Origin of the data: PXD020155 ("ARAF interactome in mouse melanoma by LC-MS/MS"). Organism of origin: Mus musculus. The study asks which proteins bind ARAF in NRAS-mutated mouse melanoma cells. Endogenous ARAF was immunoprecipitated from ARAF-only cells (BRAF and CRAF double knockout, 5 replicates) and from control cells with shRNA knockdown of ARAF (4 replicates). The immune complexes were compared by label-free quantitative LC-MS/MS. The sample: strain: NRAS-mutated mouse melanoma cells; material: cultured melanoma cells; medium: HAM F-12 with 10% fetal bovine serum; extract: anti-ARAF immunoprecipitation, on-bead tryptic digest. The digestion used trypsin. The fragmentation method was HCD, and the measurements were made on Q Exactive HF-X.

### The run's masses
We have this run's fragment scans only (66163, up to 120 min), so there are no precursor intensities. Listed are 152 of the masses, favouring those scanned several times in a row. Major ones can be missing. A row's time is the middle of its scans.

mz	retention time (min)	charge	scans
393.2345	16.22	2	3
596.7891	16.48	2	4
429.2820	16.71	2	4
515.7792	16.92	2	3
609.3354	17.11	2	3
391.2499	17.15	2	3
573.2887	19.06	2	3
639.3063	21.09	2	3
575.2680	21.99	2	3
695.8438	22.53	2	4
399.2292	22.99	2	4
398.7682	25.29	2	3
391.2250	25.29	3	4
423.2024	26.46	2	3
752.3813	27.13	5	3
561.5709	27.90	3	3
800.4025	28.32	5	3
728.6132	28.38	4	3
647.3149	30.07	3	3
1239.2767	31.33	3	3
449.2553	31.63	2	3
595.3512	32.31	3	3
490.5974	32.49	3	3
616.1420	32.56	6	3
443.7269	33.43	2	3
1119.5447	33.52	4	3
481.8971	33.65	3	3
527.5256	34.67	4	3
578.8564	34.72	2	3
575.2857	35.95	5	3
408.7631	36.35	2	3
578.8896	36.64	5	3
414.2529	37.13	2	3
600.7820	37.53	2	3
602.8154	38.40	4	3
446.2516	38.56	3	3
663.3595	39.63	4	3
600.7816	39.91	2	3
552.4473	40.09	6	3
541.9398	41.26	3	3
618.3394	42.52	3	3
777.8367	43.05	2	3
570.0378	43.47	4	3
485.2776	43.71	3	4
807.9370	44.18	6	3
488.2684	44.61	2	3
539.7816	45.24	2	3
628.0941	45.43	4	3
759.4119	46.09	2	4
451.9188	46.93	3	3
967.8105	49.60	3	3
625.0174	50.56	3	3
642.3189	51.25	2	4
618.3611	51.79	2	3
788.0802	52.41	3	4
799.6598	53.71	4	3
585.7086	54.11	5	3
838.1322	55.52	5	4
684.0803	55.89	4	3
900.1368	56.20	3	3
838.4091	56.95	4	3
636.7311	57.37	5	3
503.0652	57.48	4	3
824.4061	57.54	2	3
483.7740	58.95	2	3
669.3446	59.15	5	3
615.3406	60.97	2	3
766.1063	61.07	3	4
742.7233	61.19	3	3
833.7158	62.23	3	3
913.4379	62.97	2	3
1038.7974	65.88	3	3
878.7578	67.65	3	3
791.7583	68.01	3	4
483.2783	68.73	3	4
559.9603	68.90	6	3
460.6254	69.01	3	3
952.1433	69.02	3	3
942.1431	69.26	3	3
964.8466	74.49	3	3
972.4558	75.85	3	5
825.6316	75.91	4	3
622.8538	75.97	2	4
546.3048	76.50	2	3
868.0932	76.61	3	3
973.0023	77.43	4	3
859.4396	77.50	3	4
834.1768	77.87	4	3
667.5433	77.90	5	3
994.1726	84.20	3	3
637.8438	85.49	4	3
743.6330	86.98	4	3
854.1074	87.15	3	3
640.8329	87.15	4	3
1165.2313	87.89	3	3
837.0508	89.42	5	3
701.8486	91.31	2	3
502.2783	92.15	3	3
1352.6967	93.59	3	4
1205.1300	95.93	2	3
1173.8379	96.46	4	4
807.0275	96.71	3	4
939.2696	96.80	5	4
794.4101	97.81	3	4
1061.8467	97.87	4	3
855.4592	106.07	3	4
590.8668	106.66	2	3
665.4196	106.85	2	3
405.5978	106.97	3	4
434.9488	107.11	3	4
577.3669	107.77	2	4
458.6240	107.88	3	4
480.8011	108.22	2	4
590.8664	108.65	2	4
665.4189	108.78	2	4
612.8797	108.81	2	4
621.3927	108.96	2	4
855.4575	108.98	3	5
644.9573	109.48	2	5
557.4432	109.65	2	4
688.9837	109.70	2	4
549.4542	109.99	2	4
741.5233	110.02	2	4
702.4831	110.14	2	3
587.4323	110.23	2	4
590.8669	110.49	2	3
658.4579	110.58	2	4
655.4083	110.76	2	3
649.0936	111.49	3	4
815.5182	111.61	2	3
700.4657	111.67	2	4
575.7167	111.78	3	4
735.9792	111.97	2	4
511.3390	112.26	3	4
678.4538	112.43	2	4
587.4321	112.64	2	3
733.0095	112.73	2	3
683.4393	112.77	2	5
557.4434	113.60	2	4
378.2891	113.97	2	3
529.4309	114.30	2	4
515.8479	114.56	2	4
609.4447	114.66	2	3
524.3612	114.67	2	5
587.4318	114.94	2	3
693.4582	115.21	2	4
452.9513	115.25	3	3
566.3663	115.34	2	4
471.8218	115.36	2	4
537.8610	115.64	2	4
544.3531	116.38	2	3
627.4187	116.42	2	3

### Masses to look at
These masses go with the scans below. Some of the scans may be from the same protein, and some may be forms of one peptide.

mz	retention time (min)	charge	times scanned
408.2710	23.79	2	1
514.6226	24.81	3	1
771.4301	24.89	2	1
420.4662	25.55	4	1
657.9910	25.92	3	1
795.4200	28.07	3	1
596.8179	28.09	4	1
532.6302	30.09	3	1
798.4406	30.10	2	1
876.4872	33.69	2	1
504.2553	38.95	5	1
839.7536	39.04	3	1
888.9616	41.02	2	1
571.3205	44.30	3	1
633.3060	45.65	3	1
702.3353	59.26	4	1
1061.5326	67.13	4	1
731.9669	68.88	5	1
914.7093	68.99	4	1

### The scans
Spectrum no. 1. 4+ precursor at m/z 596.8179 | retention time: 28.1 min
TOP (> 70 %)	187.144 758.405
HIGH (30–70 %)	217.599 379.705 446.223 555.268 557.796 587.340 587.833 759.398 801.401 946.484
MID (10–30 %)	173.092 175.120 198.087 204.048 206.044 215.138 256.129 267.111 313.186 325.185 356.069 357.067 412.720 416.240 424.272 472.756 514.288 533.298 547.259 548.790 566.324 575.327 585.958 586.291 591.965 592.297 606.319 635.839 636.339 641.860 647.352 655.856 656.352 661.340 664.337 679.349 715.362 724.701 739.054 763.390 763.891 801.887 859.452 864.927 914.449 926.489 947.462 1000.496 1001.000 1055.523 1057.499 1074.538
Identified fragments:
m/z 256.129: internal PAS
m/z 313.186: internal PSK
m/z 325.185: internal PVQ
m/z 379.705: y(7)^2
m/z 446.223: y(4)
m/z 514.288: b(9)^2
m/z 548.790: b(10)-18^2
m/z 557.796: b(10)^2
m/z 591.965: y(17)^3
m/z 592.297: y(17)^3 isotope
m/z 606.319: b(11)^2
m/z 635.839: y(12)^2
m/z 636.339: y(12)^2 isotope
m/z 647.352: b(12)-17^2
m/z 655.856: b(12)^2
m/z 656.352: b(12)^2 isotope
m/z 661.340: y(6)
m/z 679.349: y(13)^2
m/z 758.405: b(6)
m/z 763.390: b(14)^2
m/z 763.891: b(14)^2 isotope
m/z 859.452: b(7)
m/z 946.484: y(9)
m/z 1057.499: y(10)-17
m/z 1074.538: y(10)
Best match: KEQKPFTPASPVQSTPSKPSDK, probability 0.99
Protein: Calpastatin (Cast, P51125)

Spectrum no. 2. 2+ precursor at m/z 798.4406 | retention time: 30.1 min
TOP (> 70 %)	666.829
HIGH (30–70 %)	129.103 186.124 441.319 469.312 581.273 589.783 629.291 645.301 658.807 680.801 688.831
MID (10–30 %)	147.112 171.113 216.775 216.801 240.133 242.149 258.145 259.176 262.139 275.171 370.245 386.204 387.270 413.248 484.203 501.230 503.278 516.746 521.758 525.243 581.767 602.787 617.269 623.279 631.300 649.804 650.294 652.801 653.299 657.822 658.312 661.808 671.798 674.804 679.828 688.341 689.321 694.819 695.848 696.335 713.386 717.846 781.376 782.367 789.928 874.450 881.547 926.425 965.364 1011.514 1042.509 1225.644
Identified fragments:
m/z 129.103: y(1)-18
m/z 147.112: y(1)
m/z 171.113: b(2)
m/z 240.133: b(3)-18
m/z 258.145: b(3)
m/z 262.139: y(2)
m/z 503.278: y(4)
m/z 713.386: y(12)^2
m/z 789.928: parent-17^2
m/z 874.450: y(7)
m/z 1011.514: y(8)
m/z 1225.644: y(10)
Best match: VASLTLHNKELQDK, probability 0.90
Protein: Ankycorbin (Rai14, Q9EP71)

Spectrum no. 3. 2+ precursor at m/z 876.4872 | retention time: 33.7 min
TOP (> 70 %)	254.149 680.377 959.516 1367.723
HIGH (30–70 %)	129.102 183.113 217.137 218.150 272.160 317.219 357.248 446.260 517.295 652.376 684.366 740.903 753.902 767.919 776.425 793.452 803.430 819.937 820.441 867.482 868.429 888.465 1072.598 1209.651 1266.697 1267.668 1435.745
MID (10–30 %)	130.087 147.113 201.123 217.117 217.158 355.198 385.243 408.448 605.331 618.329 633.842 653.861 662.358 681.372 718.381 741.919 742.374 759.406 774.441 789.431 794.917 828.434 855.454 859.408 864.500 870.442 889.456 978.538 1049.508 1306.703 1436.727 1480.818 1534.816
Identified fragments:
m/z 129.102: y(1)-18
m/z 130.087: y(1)-17
m/z 147.113: y(1)
m/z 183.113: b(2)-18
m/z 201.123: b(2)
m/z 218.150: y(2)
m/z 254.149: b(3)-18
m/z 272.160: b(3)
m/z 317.219: y(3)
m/z 357.248: a(4)
m/z 385.243: b(4)
m/z 446.260: y(4)
m/z 517.295: y(5)
m/z 605.331: y(11)^2
m/z 618.329: b(12)^2
m/z 633.842: y(12)^2
m/z 652.376: a(7)
m/z 653.861: b(13)^2
m/z 662.358: b(7)-18
m/z 680.377: b(7)
m/z 684.366: y(13)^2
m/z 718.381: b(14)^2
m/z 740.903: y(14)^2
m/z 759.406: b(15)-17^2
m/z 767.919: b(15)^2
m/z 774.441: y(7)
m/z 776.425: y(15)^2
m/z 793.452: b(8)
m/z 794.917: b(16)-17^2
m/z 803.430: b(16)^2
m/z 819.937: y(16)^2
m/z 820.441: y(16)^2 isotope
m/z 864.500: b(9)
m/z 867.482: parent-18^2
m/z 888.465: y(8)
m/z 959.516: y(9)
m/z 978.538: b(10)
m/z 1072.598: y(10)
m/z 1209.651: y(11)
m/z 1266.697: y(12)
m/z 1306.703: b(13)
m/z 1367.723: y(13)
m/z 1435.745: b(14)
m/z 1480.818: y(14)
m/z 1534.816: b(15)
Best match: ISALTGHLANKEAEVAK, probability 0.99
Protein: Ankycorbin (Rai14, Q9EP71)

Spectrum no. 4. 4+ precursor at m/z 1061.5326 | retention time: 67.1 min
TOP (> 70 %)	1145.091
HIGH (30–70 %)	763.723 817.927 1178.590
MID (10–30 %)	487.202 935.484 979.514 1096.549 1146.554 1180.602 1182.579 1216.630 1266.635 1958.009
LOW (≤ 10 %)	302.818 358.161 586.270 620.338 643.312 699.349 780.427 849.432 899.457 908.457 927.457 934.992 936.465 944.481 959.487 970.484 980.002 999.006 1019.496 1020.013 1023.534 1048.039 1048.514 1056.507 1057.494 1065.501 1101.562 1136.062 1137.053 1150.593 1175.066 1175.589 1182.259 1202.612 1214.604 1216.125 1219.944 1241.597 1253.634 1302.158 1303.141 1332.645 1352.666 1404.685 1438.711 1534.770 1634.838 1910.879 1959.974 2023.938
Identified fragments:
m/z 358.161: b(3)
m/z 487.202: b(4)
m/z 586.270: b(5)
m/z 699.349: b(6)
m/z 763.723: y(21)^3
m/z 817.927: y(15)^2
m/z 935.484: y(26)^3
m/z 1136.062: y(21)-18^2
m/z 1145.091: y(21)^2
m/z 1182.259: y(33)^3
m/z 1216.630: y(11)
m/z 1219.944: y(34)^3
m/z 1534.770: b(14)-18
m/z 1634.838: y(15)
Best match: VEEEVINDQALQALSDSLGTRQPDPPSHVSQAEQVKEAK, probability 0.60
Protein: Calpastatin (Cast, P51125), if the peptide is right

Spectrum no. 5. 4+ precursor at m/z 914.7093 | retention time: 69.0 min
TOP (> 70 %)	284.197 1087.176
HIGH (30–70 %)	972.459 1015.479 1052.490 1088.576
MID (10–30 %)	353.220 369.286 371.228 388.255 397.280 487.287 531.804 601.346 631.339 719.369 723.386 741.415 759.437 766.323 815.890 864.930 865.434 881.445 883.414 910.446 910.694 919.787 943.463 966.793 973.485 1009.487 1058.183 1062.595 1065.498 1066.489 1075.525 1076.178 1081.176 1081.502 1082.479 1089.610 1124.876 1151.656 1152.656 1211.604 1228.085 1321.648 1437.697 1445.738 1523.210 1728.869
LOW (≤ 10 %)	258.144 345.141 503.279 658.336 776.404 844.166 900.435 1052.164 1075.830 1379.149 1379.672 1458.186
Identified fragments:
m/z 258.144: y(2)-17
m/z 284.197: b(3)
m/z 345.141: internal SQE
m/z 369.286: a(4)
m/z 371.228: y(3)-17
m/z 388.255: y(3)
m/z 397.280: b(4)
m/z 487.287: y(8)^2
m/z 503.279: y(4)
m/z 601.346: y(10)^2
m/z 631.339: y(5)
m/z 723.386: y(12)^2
m/z 741.415: b(7)
m/z 759.437: y(6)
m/z 864.930: y(15)^2
m/z 865.434: y(15)^2 isotope
m/z 881.445: y(23)^3
m/z 910.446: parent-17^4
m/z 910.694: parent-17^4 isotope
m/z 919.787: y(24)^3
m/z 943.463: y(25)^3
m/z 972.459: y(26)^3
m/z 1015.479: y(27)^3
m/z 1058.183: y(28)^3
m/z 1087.176: y(29)^3
m/z 1088.576: y(9)
m/z 1124.876: y(30)^3
m/z 1211.604: y(21)^2
m/z 1228.085: b(23)^2
m/z 1321.648: b(13)
m/z 1379.149: y(24)^2
m/z 1445.738: y(12)
m/z 1458.186: y(26)^2
m/z 1728.869: y(15)
Best match: LGLLSQESADGYSHLREAPADEDIDTLKQDLQK, probability 0.99
Protein: Ankycorbin (Rai14, Q9EP71)

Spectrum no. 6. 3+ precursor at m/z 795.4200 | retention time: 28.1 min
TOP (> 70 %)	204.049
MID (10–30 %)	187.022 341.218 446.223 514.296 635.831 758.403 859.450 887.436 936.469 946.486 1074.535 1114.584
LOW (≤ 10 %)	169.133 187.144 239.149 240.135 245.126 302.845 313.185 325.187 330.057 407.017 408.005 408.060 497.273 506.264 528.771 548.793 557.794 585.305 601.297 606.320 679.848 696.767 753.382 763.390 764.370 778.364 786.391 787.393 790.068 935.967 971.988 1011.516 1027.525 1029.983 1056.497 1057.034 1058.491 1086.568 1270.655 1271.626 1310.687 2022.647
Same neutral mass as scan 1, in a different charge state and at about the same time. Shared peaks include scan 1's b(7), b(10)^2, b(11)^2, b(14)^2, y(4), y(9), y(10) and y(12)^2.
Identified fragments:
m/z 240.135: b(2)-18
m/z 313.185: internal PSK
m/z 325.187: internal PVQ
m/z 446.223: y(4)
m/z 497.273: b(4)-17
m/z 514.296: b(4)
m/z 528.771: y(10)-18^2
m/z 548.793: b(10)-18^2
m/z 557.794: b(10)^2
m/z 601.297: internal PFTPAS
m/z 606.320: b(11)^2
m/z 635.831: y(12)^2
m/z 758.403: y(7)
m/z 763.390: b(14)^2
m/z 859.450: b(7)
m/z 887.436: y(17)^2
m/z 935.967: y(18)^2
m/z 936.469: y(18)^2 isotope
m/z 946.486: y(9)
m/z 1074.535: y(10)
m/z 1114.584: b(10)
m/z 1270.655: y(12)
m/z 1310.687: b(12)
Best match: KEQKPFTPASPVQSTPSKPSDK, probability 0.90
Protein: Calpastatin (Cast, P51125)

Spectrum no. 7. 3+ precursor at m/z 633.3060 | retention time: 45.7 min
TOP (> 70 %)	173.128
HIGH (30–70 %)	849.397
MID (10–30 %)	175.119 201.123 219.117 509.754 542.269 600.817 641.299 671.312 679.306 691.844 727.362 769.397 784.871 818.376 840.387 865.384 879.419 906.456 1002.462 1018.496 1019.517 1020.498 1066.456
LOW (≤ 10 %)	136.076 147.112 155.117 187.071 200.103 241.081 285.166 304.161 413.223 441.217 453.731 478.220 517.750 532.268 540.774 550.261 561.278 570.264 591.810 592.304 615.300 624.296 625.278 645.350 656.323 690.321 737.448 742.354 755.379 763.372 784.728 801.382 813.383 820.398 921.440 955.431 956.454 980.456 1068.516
Identified fragments:
m/z 136.076: imm(Y)
m/z 173.128: a(2)
m/z 175.119: y(1)
m/z 187.071: internal DA
m/z 201.123: b(2)
m/z 304.161: y(2)
m/z 441.217: y(3)
m/z 453.731: y(7)^2
m/z 570.264: y(4)
m/z 591.810: y(9)^2
m/z 641.299: y(5)
m/z 656.323: y(10)^2
m/z 691.844: y(11)^2
m/z 727.362: y(12)^2
m/z 769.397: y(6)
m/z 784.871: y(13)^2
m/z 840.387: y(14)-18^2
m/z 849.397: y(14)^2
m/z 906.456: y(7)
Best match: SLEDAAEYIHKAEHER, probability 0.99
Protein: Ankycorbin (Rai14, Q9EP71)
Looks chimeric with: SISNWEVM[Oxidation]ER (2+, m/z 633.79): y(4) 550.261, y(5) 679.306, y(6) 865.384, y(8) 1066.456

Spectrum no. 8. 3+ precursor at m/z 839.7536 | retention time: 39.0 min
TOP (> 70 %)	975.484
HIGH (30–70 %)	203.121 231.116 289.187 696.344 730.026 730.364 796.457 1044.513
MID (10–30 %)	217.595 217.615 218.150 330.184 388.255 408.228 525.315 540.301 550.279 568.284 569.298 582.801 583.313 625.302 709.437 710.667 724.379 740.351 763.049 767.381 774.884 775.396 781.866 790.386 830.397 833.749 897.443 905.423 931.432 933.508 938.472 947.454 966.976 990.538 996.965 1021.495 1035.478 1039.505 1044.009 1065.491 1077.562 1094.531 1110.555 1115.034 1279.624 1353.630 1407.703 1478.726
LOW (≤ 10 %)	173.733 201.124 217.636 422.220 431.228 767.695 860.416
Identified fragments:
m/z 201.124: y(2)-17
m/z 203.121: a(2)
m/z 218.150: y(2)
m/z 231.116: b(2)
m/z 289.187: y(3)
m/z 330.184: b(3)
m/z 388.255: y(4)
m/z 431.228: b(4)
m/z 525.315: y(5)
m/z 550.279: b(5)-18
m/z 568.284: b(5)
m/z 582.801: y(12)^2
m/z 625.302: b(6)
m/z 709.437: y(7)
m/z 724.379: b(7)
m/z 730.026: y(22)^3
m/z 730.364: y(22)^3 isotope
m/z 763.049: y(23)^3
m/z 781.866: y(16)-17^2
m/z 790.386: y(16)^2
m/z 796.457: y(8)
m/z 833.749: parent-18^3
m/z 897.443: y(18)^2
m/z 931.432: b(19)-18^2
m/z 933.508: y(9)
m/z 938.472: b(9)
m/z 966.976: y(20)-17^2
m/z 975.484: y(20)^2
m/z 990.538: y(10)
m/z 996.965: b(20)^2
m/z 1021.495: b(10)-18
m/z 1035.478: y(21)-17^2
m/z 1039.505: b(10)
m/z 1044.009: y(21)^2
m/z 1044.513: y(21)^2 isotope
m/z 1065.491: b(21)^2
m/z 1077.562: y(11)
m/z 1094.531: y(22)^2
m/z 1110.555: b(11)
m/z 1115.034: b(22)^2
m/z 1279.624: y(13)
m/z 1353.630: b(13)
m/z 1407.703: y(14)
m/z 1478.726: y(15)
Best match: VMVTHGVDVTAQDSSGHSALHVAAK, probability 0.99
Protein: Ankycorbin (Rai14, Q9EP71)

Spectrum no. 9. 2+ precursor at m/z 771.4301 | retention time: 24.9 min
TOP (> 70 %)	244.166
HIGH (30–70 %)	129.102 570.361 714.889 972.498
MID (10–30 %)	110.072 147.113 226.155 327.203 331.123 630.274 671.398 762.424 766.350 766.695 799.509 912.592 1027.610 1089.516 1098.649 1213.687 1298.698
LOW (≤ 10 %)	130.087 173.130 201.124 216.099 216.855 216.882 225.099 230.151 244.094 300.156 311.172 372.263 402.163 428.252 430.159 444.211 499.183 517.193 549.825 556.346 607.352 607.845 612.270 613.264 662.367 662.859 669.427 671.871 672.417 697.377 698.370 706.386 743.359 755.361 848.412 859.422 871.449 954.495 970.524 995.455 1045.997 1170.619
Identified fragments:
m/z 129.102: y(1)-18
m/z 130.087: y(1)-17
m/z 147.113: y(1)
m/z 173.130: a(2)
m/z 201.124: b(2)
m/z 216.099: internal SQ
m/z 226.155: y(2)-18
m/z 230.151: internal KT
m/z 244.094: internal QD
m/z 244.166: y(2)
m/z 300.156: internal ADL
m/z 311.172: b(3)-18
m/z 327.203: internal KTP
m/z 331.123: internal SQD
m/z 372.263: y(3)
m/z 402.163: internal SQDA
m/z 428.252: internal ADLK
m/z 430.159: internal QDAD
m/z 444.211: b(4)
m/z 549.825: y(10)^2
m/z 570.361: y(5)
m/z 607.352: y(11)^2
m/z 612.270: b(6)-18
m/z 630.274: b(6)
m/z 662.367: y(12)-18^2
m/z 662.859: y(12)-17^2
m/z 671.398: y(6)
m/z 698.370: b(13)^2
m/z 706.386: y(13)-17^2
m/z 714.889: y(13)^2
m/z 743.359: b(7)
m/z 762.424: parent-18^2
m/z 799.509: y(7)
m/z 871.449: b(8)
m/z 912.592: y(8)
m/z 954.495: b(9)-18
m/z 972.498: b(9)
m/z 1027.610: y(9)
m/z 1098.649: y(10)
m/z 1170.619: b(11)
m/z 1213.687: y(11)
m/z 1298.698: b(12)
Best match: ISQDADLKTPTKPK, probability 0.99
Protein: Ankycorbin (Rai14, Q9EP71)

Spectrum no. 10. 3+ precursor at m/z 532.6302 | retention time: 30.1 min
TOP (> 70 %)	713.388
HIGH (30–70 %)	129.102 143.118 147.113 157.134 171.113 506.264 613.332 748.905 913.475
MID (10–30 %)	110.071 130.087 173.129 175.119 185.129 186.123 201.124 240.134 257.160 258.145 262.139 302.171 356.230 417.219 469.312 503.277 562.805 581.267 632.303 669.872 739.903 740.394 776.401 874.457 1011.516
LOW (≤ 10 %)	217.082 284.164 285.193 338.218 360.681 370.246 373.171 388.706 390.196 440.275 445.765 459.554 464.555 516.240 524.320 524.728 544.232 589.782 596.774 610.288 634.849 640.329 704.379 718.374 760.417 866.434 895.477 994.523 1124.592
Same neutral mass as scan 2, in a different charge state and at about the same time. Recurring here: that scan's b(2), b(3), y(1), y(2), y(4), y(7), y(8) and y(12)^2.
Identified fragments:
m/z 110.071: imm(H)
m/z 129.102: y(1)-18
m/z 130.087: y(1)-17
m/z 143.118: a(2)
m/z 147.113: y(1)
m/z 171.113: b(2)
m/z 173.129: internal SL-28
m/z 201.124: internal SL
m/z 240.134: b(3)-18
m/z 258.145: b(3)
m/z 262.139: y(2)
m/z 302.171: internal SLT
m/z 373.171: y(3)-17
m/z 390.196: y(3)
m/z 503.277: y(4)
m/z 506.264: y(8)^2
m/z 562.805: y(9)^2
m/z 613.332: y(10)^2
m/z 669.872: y(11)^2
m/z 704.379: y(12)-18^2
m/z 713.388: y(12)^2
m/z 739.903: y(13)-18^2
m/z 740.394: y(13)-17^2
m/z 748.905: y(13)^2
m/z 760.417: y(6)
m/z 874.457: y(7)
m/z 1011.516: y(8)
m/z 1124.592: y(9)
Best match: VASLTLHNKELQDK, probability 0.99
Protein: Ankycorbin (Rai14, Q9EP71)

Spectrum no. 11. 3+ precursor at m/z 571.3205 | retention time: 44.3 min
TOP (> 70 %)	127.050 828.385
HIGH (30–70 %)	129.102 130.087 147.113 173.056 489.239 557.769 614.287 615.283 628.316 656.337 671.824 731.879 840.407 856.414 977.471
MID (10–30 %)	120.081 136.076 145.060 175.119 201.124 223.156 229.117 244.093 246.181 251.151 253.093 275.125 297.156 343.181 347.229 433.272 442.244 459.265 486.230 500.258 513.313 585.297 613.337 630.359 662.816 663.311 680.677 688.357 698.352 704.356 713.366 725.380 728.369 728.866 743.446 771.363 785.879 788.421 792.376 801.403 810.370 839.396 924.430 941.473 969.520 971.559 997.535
Identified fragments:
m/z 129.102: y(1)-18
m/z 130.087: y(1)-17
m/z 147.113: y(1)
m/z 246.181: y(2)
m/z 500.258: b(4)
m/z 613.337: y(5)-17
m/z 628.316: b(5)
m/z 630.359: y(5)
m/z 725.380: b(12)-17^2
m/z 743.446: y(6)
m/z 839.396: b(7)-17
m/z 856.414: b(7)
m/z 969.520: b(8)
m/z 971.559: y(8)
Best match: RQSQQLDLLQQQVK, probability 0.99
Protein: Ankycorbin (Rai14, Q9EP71)

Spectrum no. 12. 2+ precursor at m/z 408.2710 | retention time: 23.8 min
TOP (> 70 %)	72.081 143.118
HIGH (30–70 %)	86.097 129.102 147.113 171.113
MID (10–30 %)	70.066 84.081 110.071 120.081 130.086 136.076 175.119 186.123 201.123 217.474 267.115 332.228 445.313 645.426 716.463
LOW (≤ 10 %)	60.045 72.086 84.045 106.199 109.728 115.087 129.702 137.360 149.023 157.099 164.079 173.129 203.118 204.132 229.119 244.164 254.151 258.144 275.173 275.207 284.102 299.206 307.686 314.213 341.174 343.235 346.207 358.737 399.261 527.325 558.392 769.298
Identified fragments:
m/z 60.045: imm(S)
m/z 72.081: imm(V)
m/z 84.081: imm(K-17)
m/z 86.097: imm(L/I)
m/z 129.102: y(1)-18
m/z 130.086: y(1)-17
m/z 143.118: a(2)
m/z 147.113: y(1)
m/z 171.113: b(2)
m/z 173.129: internal SL-28
m/z 186.123: internal GK
m/z 201.123: internal SL
m/z 258.144: b(3)
m/z 275.207: y(2)
m/z 299.206: internal LGK
m/z 314.213: y(6)-18^2
m/z 332.228: y(3)
m/z 358.737: y(7)^2
m/z 399.261: parent-18^2
m/z 445.313: y(4)
m/z 558.392: y(5)
m/z 645.426: y(6)
m/z 716.463: y(7)
Best match: VASLLGKK, probability 0.99
Protein: Ankycorbin (Rai14, Q9EP71)

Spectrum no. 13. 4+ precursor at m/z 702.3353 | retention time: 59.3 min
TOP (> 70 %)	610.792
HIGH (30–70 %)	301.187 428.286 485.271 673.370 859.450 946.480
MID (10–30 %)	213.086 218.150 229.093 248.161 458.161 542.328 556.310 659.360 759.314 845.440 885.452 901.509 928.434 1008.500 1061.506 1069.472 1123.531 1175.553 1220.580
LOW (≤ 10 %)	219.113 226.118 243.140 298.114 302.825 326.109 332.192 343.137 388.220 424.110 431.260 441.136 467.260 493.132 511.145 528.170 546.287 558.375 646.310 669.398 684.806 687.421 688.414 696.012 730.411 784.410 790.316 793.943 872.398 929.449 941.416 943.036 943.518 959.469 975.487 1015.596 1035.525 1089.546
Identified fragments:
m/z 226.118: b(2)-18
m/z 243.140: y(5)^2
m/z 301.187: y(3)
m/z 388.220: y(4)
m/z 467.260: y(5)-18
m/z 485.271: y(5)
m/z 556.310: y(6)
m/z 669.398: y(7)
m/z 759.314: b(7)
m/z 872.398: b(8)
m/z 941.416: b(9)-18
m/z 1069.472: b(19)^2
Best match: DKEAEADLSFQSFHSTQTDLAPSPGK, probability 0.90
Protein: Ankycorbin (Rai14, Q9EP71)
Looks chimeric with: GGNNDSWMNPLAK (2+, m/z 702.32): y(2) 218.150, b(3) 229.093, b(4) 343.137, y(4) 428.286, b(5) 458.161, y(5) 542.328, y(6) 673.370, y(7) 859.450, y(8) 946.480, y(9) 1061.506, y(10) 1175.553

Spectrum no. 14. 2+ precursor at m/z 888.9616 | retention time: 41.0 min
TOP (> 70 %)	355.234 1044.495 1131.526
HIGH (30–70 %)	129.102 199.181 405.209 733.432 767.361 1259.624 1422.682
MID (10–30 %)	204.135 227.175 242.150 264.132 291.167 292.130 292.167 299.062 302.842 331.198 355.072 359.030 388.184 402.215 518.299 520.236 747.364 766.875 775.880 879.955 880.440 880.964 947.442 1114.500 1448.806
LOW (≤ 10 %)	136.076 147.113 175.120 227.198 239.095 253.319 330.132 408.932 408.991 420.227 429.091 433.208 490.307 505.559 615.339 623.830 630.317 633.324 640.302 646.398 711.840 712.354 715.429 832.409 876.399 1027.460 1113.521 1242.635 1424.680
Identified fragments:
m/z 129.102: y(1)-18
m/z 136.076: imm(Y)
m/z 147.113: y(1)
m/z 199.181: a(2)
m/z 204.135: y(2)
m/z 227.175: b(2)
m/z 242.150: internal LQ
m/z 264.132: internal QY-28
m/z 291.167: y(3)
m/z 292.130: internal QY
m/z 292.167: internal YK
m/z 355.234: b(3)
m/z 388.184: y(4)-17
m/z 405.209: y(4)
m/z 420.227: internal QYK
m/z 518.299: b(4)
m/z 520.236: y(5)
m/z 630.317: y(12)^2
m/z 633.324: y(6)
m/z 646.398: b(5)
m/z 711.840: y(13)^2
m/z 733.432: b(6)
m/z 747.364: y(7)
m/z 766.875: y(14)-18^2
m/z 767.361: y(14)-17^2
m/z 775.880: y(14)^2
m/z 832.409: y(15)^2
m/z 876.399: y(8)
m/z 879.955: parent-18^2
m/z 880.440: parent-17^2
m/z 947.442: y(9)
m/z 1027.460: y(10)-17
m/z 1044.495: y(10)
m/z 1113.521: y(11)-18
m/z 1114.500: y(11)-17
m/z 1131.526: y(11)
m/z 1259.624: y(12)
m/z 1422.682: y(13)
Best match: LLQYKSPAENIDNSGK, probability 0.99
Protein: Ankycorbin (Rai14, Q9EP71)

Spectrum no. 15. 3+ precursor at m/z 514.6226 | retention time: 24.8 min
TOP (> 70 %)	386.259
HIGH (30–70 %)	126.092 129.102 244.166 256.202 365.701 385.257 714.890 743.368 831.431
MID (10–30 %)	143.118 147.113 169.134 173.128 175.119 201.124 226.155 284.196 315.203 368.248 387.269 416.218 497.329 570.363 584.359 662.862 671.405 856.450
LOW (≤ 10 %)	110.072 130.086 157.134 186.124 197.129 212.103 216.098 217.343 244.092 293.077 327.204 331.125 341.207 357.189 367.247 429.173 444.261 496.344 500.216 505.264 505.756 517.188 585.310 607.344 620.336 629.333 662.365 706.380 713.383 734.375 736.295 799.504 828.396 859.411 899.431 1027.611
The same neutral mass as scan 9, at another charge and at about the same time. Shared peaks include scan 9's y(1), y(2), y(5), y(6), y(7), y(9), y(11)^2 and y(13)^2.
Identified fragments:
m/z 129.102: y(1)-18
m/z 130.086: y(1)-17
m/z 147.113: y(1)
m/z 173.128: a(2)
m/z 201.124: b(2)
m/z 226.155: y(2)-18
m/z 244.166: y(2)
m/z 327.204: y(6)-18^2
m/z 331.125: internal SQD
m/z 570.363: y(5)
m/z 607.344: y(11)^2
m/z 662.365: y(12)-18^2
m/z 662.862: y(12)-17^2
m/z 671.405: y(6)
m/z 706.380: y(13)-17^2
m/z 714.890: y(13)^2
m/z 799.504: y(7)
m/z 1027.611: y(9)
Best match: ISQDADLKTPTKPK, probability 0.99
Protein: Ankycorbin (Rai14, Q9EP71)

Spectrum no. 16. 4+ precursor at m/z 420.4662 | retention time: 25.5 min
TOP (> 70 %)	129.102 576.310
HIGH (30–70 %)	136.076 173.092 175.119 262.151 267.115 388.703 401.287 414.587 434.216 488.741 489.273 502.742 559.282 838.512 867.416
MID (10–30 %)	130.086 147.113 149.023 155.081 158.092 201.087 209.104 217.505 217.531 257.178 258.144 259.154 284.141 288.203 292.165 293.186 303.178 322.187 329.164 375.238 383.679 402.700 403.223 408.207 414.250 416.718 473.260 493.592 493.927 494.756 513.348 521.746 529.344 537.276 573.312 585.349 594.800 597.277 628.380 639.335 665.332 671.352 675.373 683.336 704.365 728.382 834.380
Identified fragments:
m/z 158.092: y(1)-17
m/z 173.092: a(2)
m/z 175.119: y(1)
m/z 201.087: b(2)
m/z 262.151: y(2)
m/z 375.238: y(3)
m/z 434.216: b(7)^2
m/z 489.273: y(4)
m/z 493.592: y(12)^3
m/z 493.927: y(12)^3 isotope
m/z 502.742: b(8)^2
m/z 559.282: y(5)-17
m/z 576.310: y(5)
m/z 671.352: y(11)^2
m/z 675.373: y(6)
m/z 867.416: b(7)
Best match: AEHERLMHVSNLSR, probability 0.99
Protein: Ankycorbin (Rai14, Q9EP71)
Looks chimeric with: AHLTNQYMQR (3+, m/z 421.21): b(2) 209.104, y(2) 303.178, b(3) 322.187, b(5) 537.276, y(4) 597.277, b(6) 665.332

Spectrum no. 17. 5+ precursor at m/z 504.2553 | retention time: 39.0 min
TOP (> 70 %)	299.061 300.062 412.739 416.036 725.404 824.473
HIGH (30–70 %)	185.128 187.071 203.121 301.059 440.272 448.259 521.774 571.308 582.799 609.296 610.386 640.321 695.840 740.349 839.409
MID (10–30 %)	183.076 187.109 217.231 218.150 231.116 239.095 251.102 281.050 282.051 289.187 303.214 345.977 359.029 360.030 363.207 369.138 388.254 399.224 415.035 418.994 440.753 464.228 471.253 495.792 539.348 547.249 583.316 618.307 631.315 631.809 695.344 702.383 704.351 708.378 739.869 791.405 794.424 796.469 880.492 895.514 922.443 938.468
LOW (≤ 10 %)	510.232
Same neutral mass as scan 8, in a different charge state and at about the same time. The peaks in common include that scan's b(2), b(9), y(2), y(3), y(4) and y(8).
Identified fragments:
m/z 203.121: a(2)
m/z 218.150: y(2)
m/z 231.116: b(2)
m/z 289.187: y(3)
m/z 388.254: y(4)
m/z 631.315: y(13)-18^2
m/z 631.809: y(13)-17^2
m/z 640.321: y(13)^2
m/z 695.344: y(14)-18^2
m/z 695.840: y(14)-17^2
m/z 704.351: y(14)^2
m/z 739.869: y(15)^2
m/z 796.469: y(8)
m/z 839.409: b(8)
m/z 938.468: b(9)
Best match: VMVTHGVDVTAQDSSGHSALHVAAK, probability 0.90
Protein: Ankycorbin (Rai14, Q9EP71)

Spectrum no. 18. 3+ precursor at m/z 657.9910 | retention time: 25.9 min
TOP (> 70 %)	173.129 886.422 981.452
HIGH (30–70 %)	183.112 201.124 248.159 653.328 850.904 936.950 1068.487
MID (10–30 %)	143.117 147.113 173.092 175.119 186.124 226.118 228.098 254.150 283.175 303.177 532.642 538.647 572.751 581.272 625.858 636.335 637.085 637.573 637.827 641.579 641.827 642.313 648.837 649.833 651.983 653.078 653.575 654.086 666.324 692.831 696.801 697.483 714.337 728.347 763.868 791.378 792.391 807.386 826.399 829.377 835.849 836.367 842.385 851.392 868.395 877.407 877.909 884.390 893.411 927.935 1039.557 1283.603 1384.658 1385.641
Identified fragments:
m/z 147.113: y(1)
m/z 173.092: internal TA
m/z 173.129: a(2)
m/z 183.112: b(2)-18
m/z 201.124: b(2)
m/z 248.159: y(2)
m/z 254.150: b(3)-18
m/z 642.313: y(12)^2
m/z 651.983: parent-18^3
m/z 666.324: y(6)
m/z 692.831: y(13)^2
m/z 728.347: y(14)^2
m/z 763.868: y(15)^2
m/z 807.386: y(16)^2
m/z 842.385: y(17)-17^2
m/z 850.904: y(17)^2
m/z 877.407: y(18)-18^2
m/z 877.909: y(18)-17^2
m/z 884.390: y(8)
m/z 886.422: y(18)^2
m/z 927.935: y(19)-18^2
m/z 936.950: y(19)^2
m/z 981.452: y(9)
m/z 1068.487: y(10)
m/z 1283.603: y(12)
m/z 1384.658: y(13)
Best match: VTASSAATSKSPSMSTTETK, probability 0.99
Protein: Calpastatin (Cast, P51125)

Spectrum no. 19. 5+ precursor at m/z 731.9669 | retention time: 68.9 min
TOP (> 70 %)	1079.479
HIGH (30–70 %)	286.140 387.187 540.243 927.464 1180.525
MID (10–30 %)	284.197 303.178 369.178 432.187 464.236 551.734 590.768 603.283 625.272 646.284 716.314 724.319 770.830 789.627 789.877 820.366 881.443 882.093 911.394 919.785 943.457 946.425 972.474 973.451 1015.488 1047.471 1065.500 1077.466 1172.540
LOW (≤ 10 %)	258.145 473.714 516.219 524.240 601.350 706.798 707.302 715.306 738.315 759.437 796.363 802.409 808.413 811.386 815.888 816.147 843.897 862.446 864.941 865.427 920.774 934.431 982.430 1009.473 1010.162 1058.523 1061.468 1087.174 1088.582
Same neutral mass as scan 5, in a different charge state and at about the same time. Recurring here: scan 5's y(10)^2, y(15)^2, y(23)^3, y(24)^3, y(25)^3, y(26)^3, y(27)^3 and y(29)^3.
Identified fragments:
m/z 258.145: y(2)-17
m/z 284.197: b(3)
m/z 601.350: y(10)^2
m/z 759.437: y(6)
m/z 862.446: y(22)^3
m/z 864.941: y(15)^2
m/z 881.443: y(23)^3
m/z 919.785: y(24)^3
m/z 943.457: y(25)^3
m/z 972.474: y(26)^3
m/z 1015.488: y(27)^3
m/z 1087.174: y(29)^3
m/z 1088.582: y(9)
Best match: LGLLSQESADGYSHLREAPADEDIDTLKQDLQK, probability 0.90
Protein: Ankycorbin (Rai14, Q9EP71)

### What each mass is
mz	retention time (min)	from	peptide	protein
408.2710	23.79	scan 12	VASLLGKK	Rai14
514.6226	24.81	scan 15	ISQDADLKTPTKPK	Rai14
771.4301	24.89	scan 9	ISQDADLKTPTKPK	Rai14
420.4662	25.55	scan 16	AEHERLMHVSNLSR	Rai14
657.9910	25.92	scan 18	VTASSAATSKSPSMSTTETK	Cast
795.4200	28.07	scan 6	KEQKPFTPASPVQSTPSKPSDK	Cast
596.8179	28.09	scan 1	KEQKPFTPASPVQSTPSKPSDK	Cast
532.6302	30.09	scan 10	VASLTLHNKELQDK	Rai14
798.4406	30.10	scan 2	VASLTLHNKELQDK	Rai14
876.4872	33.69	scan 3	ISALTGHLANKEAEVAK	Rai14
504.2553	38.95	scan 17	VMVTHGVDVTAQDSSGHSALHVAAK	Rai14
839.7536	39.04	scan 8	VMVTHGVDVTAQDSSGHSALHVAAK	Rai14
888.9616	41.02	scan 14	LLQYKSPAENIDNSGK	Rai14
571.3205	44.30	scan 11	RQSQQLDLLQQQVK	Rai14
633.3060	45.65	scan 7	SLEDAAEYIHKAEHER	Rai14
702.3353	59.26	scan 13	DKEAEADLSFQSFHSTQTDLAPSPGK	Rai14
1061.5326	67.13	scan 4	VEEEVINDQALQALSDSLGTRQPDPPSHVSQAEQVKEAK (uncertain)	Cast, if the peptide is right
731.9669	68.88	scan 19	LGLLSQESADGYSHLREAPADEDIDTLKQDLQK	Rai14
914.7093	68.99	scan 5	LGLLSQESADGYSHLREAPADEDIDTLKQDLQK	Rai14

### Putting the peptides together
- Scans 1, 6 and 18: 2 peptides of Calpastatin (Cast, P51125). These scans cover residues 71-90 and 210-231 of its 788 residues. Scan 4 may belong here too.
- Scans 2, 3, 5, 7, 8, 9, 10, 11, 12, 13, 14, 15, 16, 17 and 19: 11 peptides of Ankycorbin (Rai14, Q9EP71). These scans cover residues 35-42, 71-95, 105-120, 241-254, 356-369, 377-402, 509-541, 667-691, 750-766 and 912-925 of its 979 residues.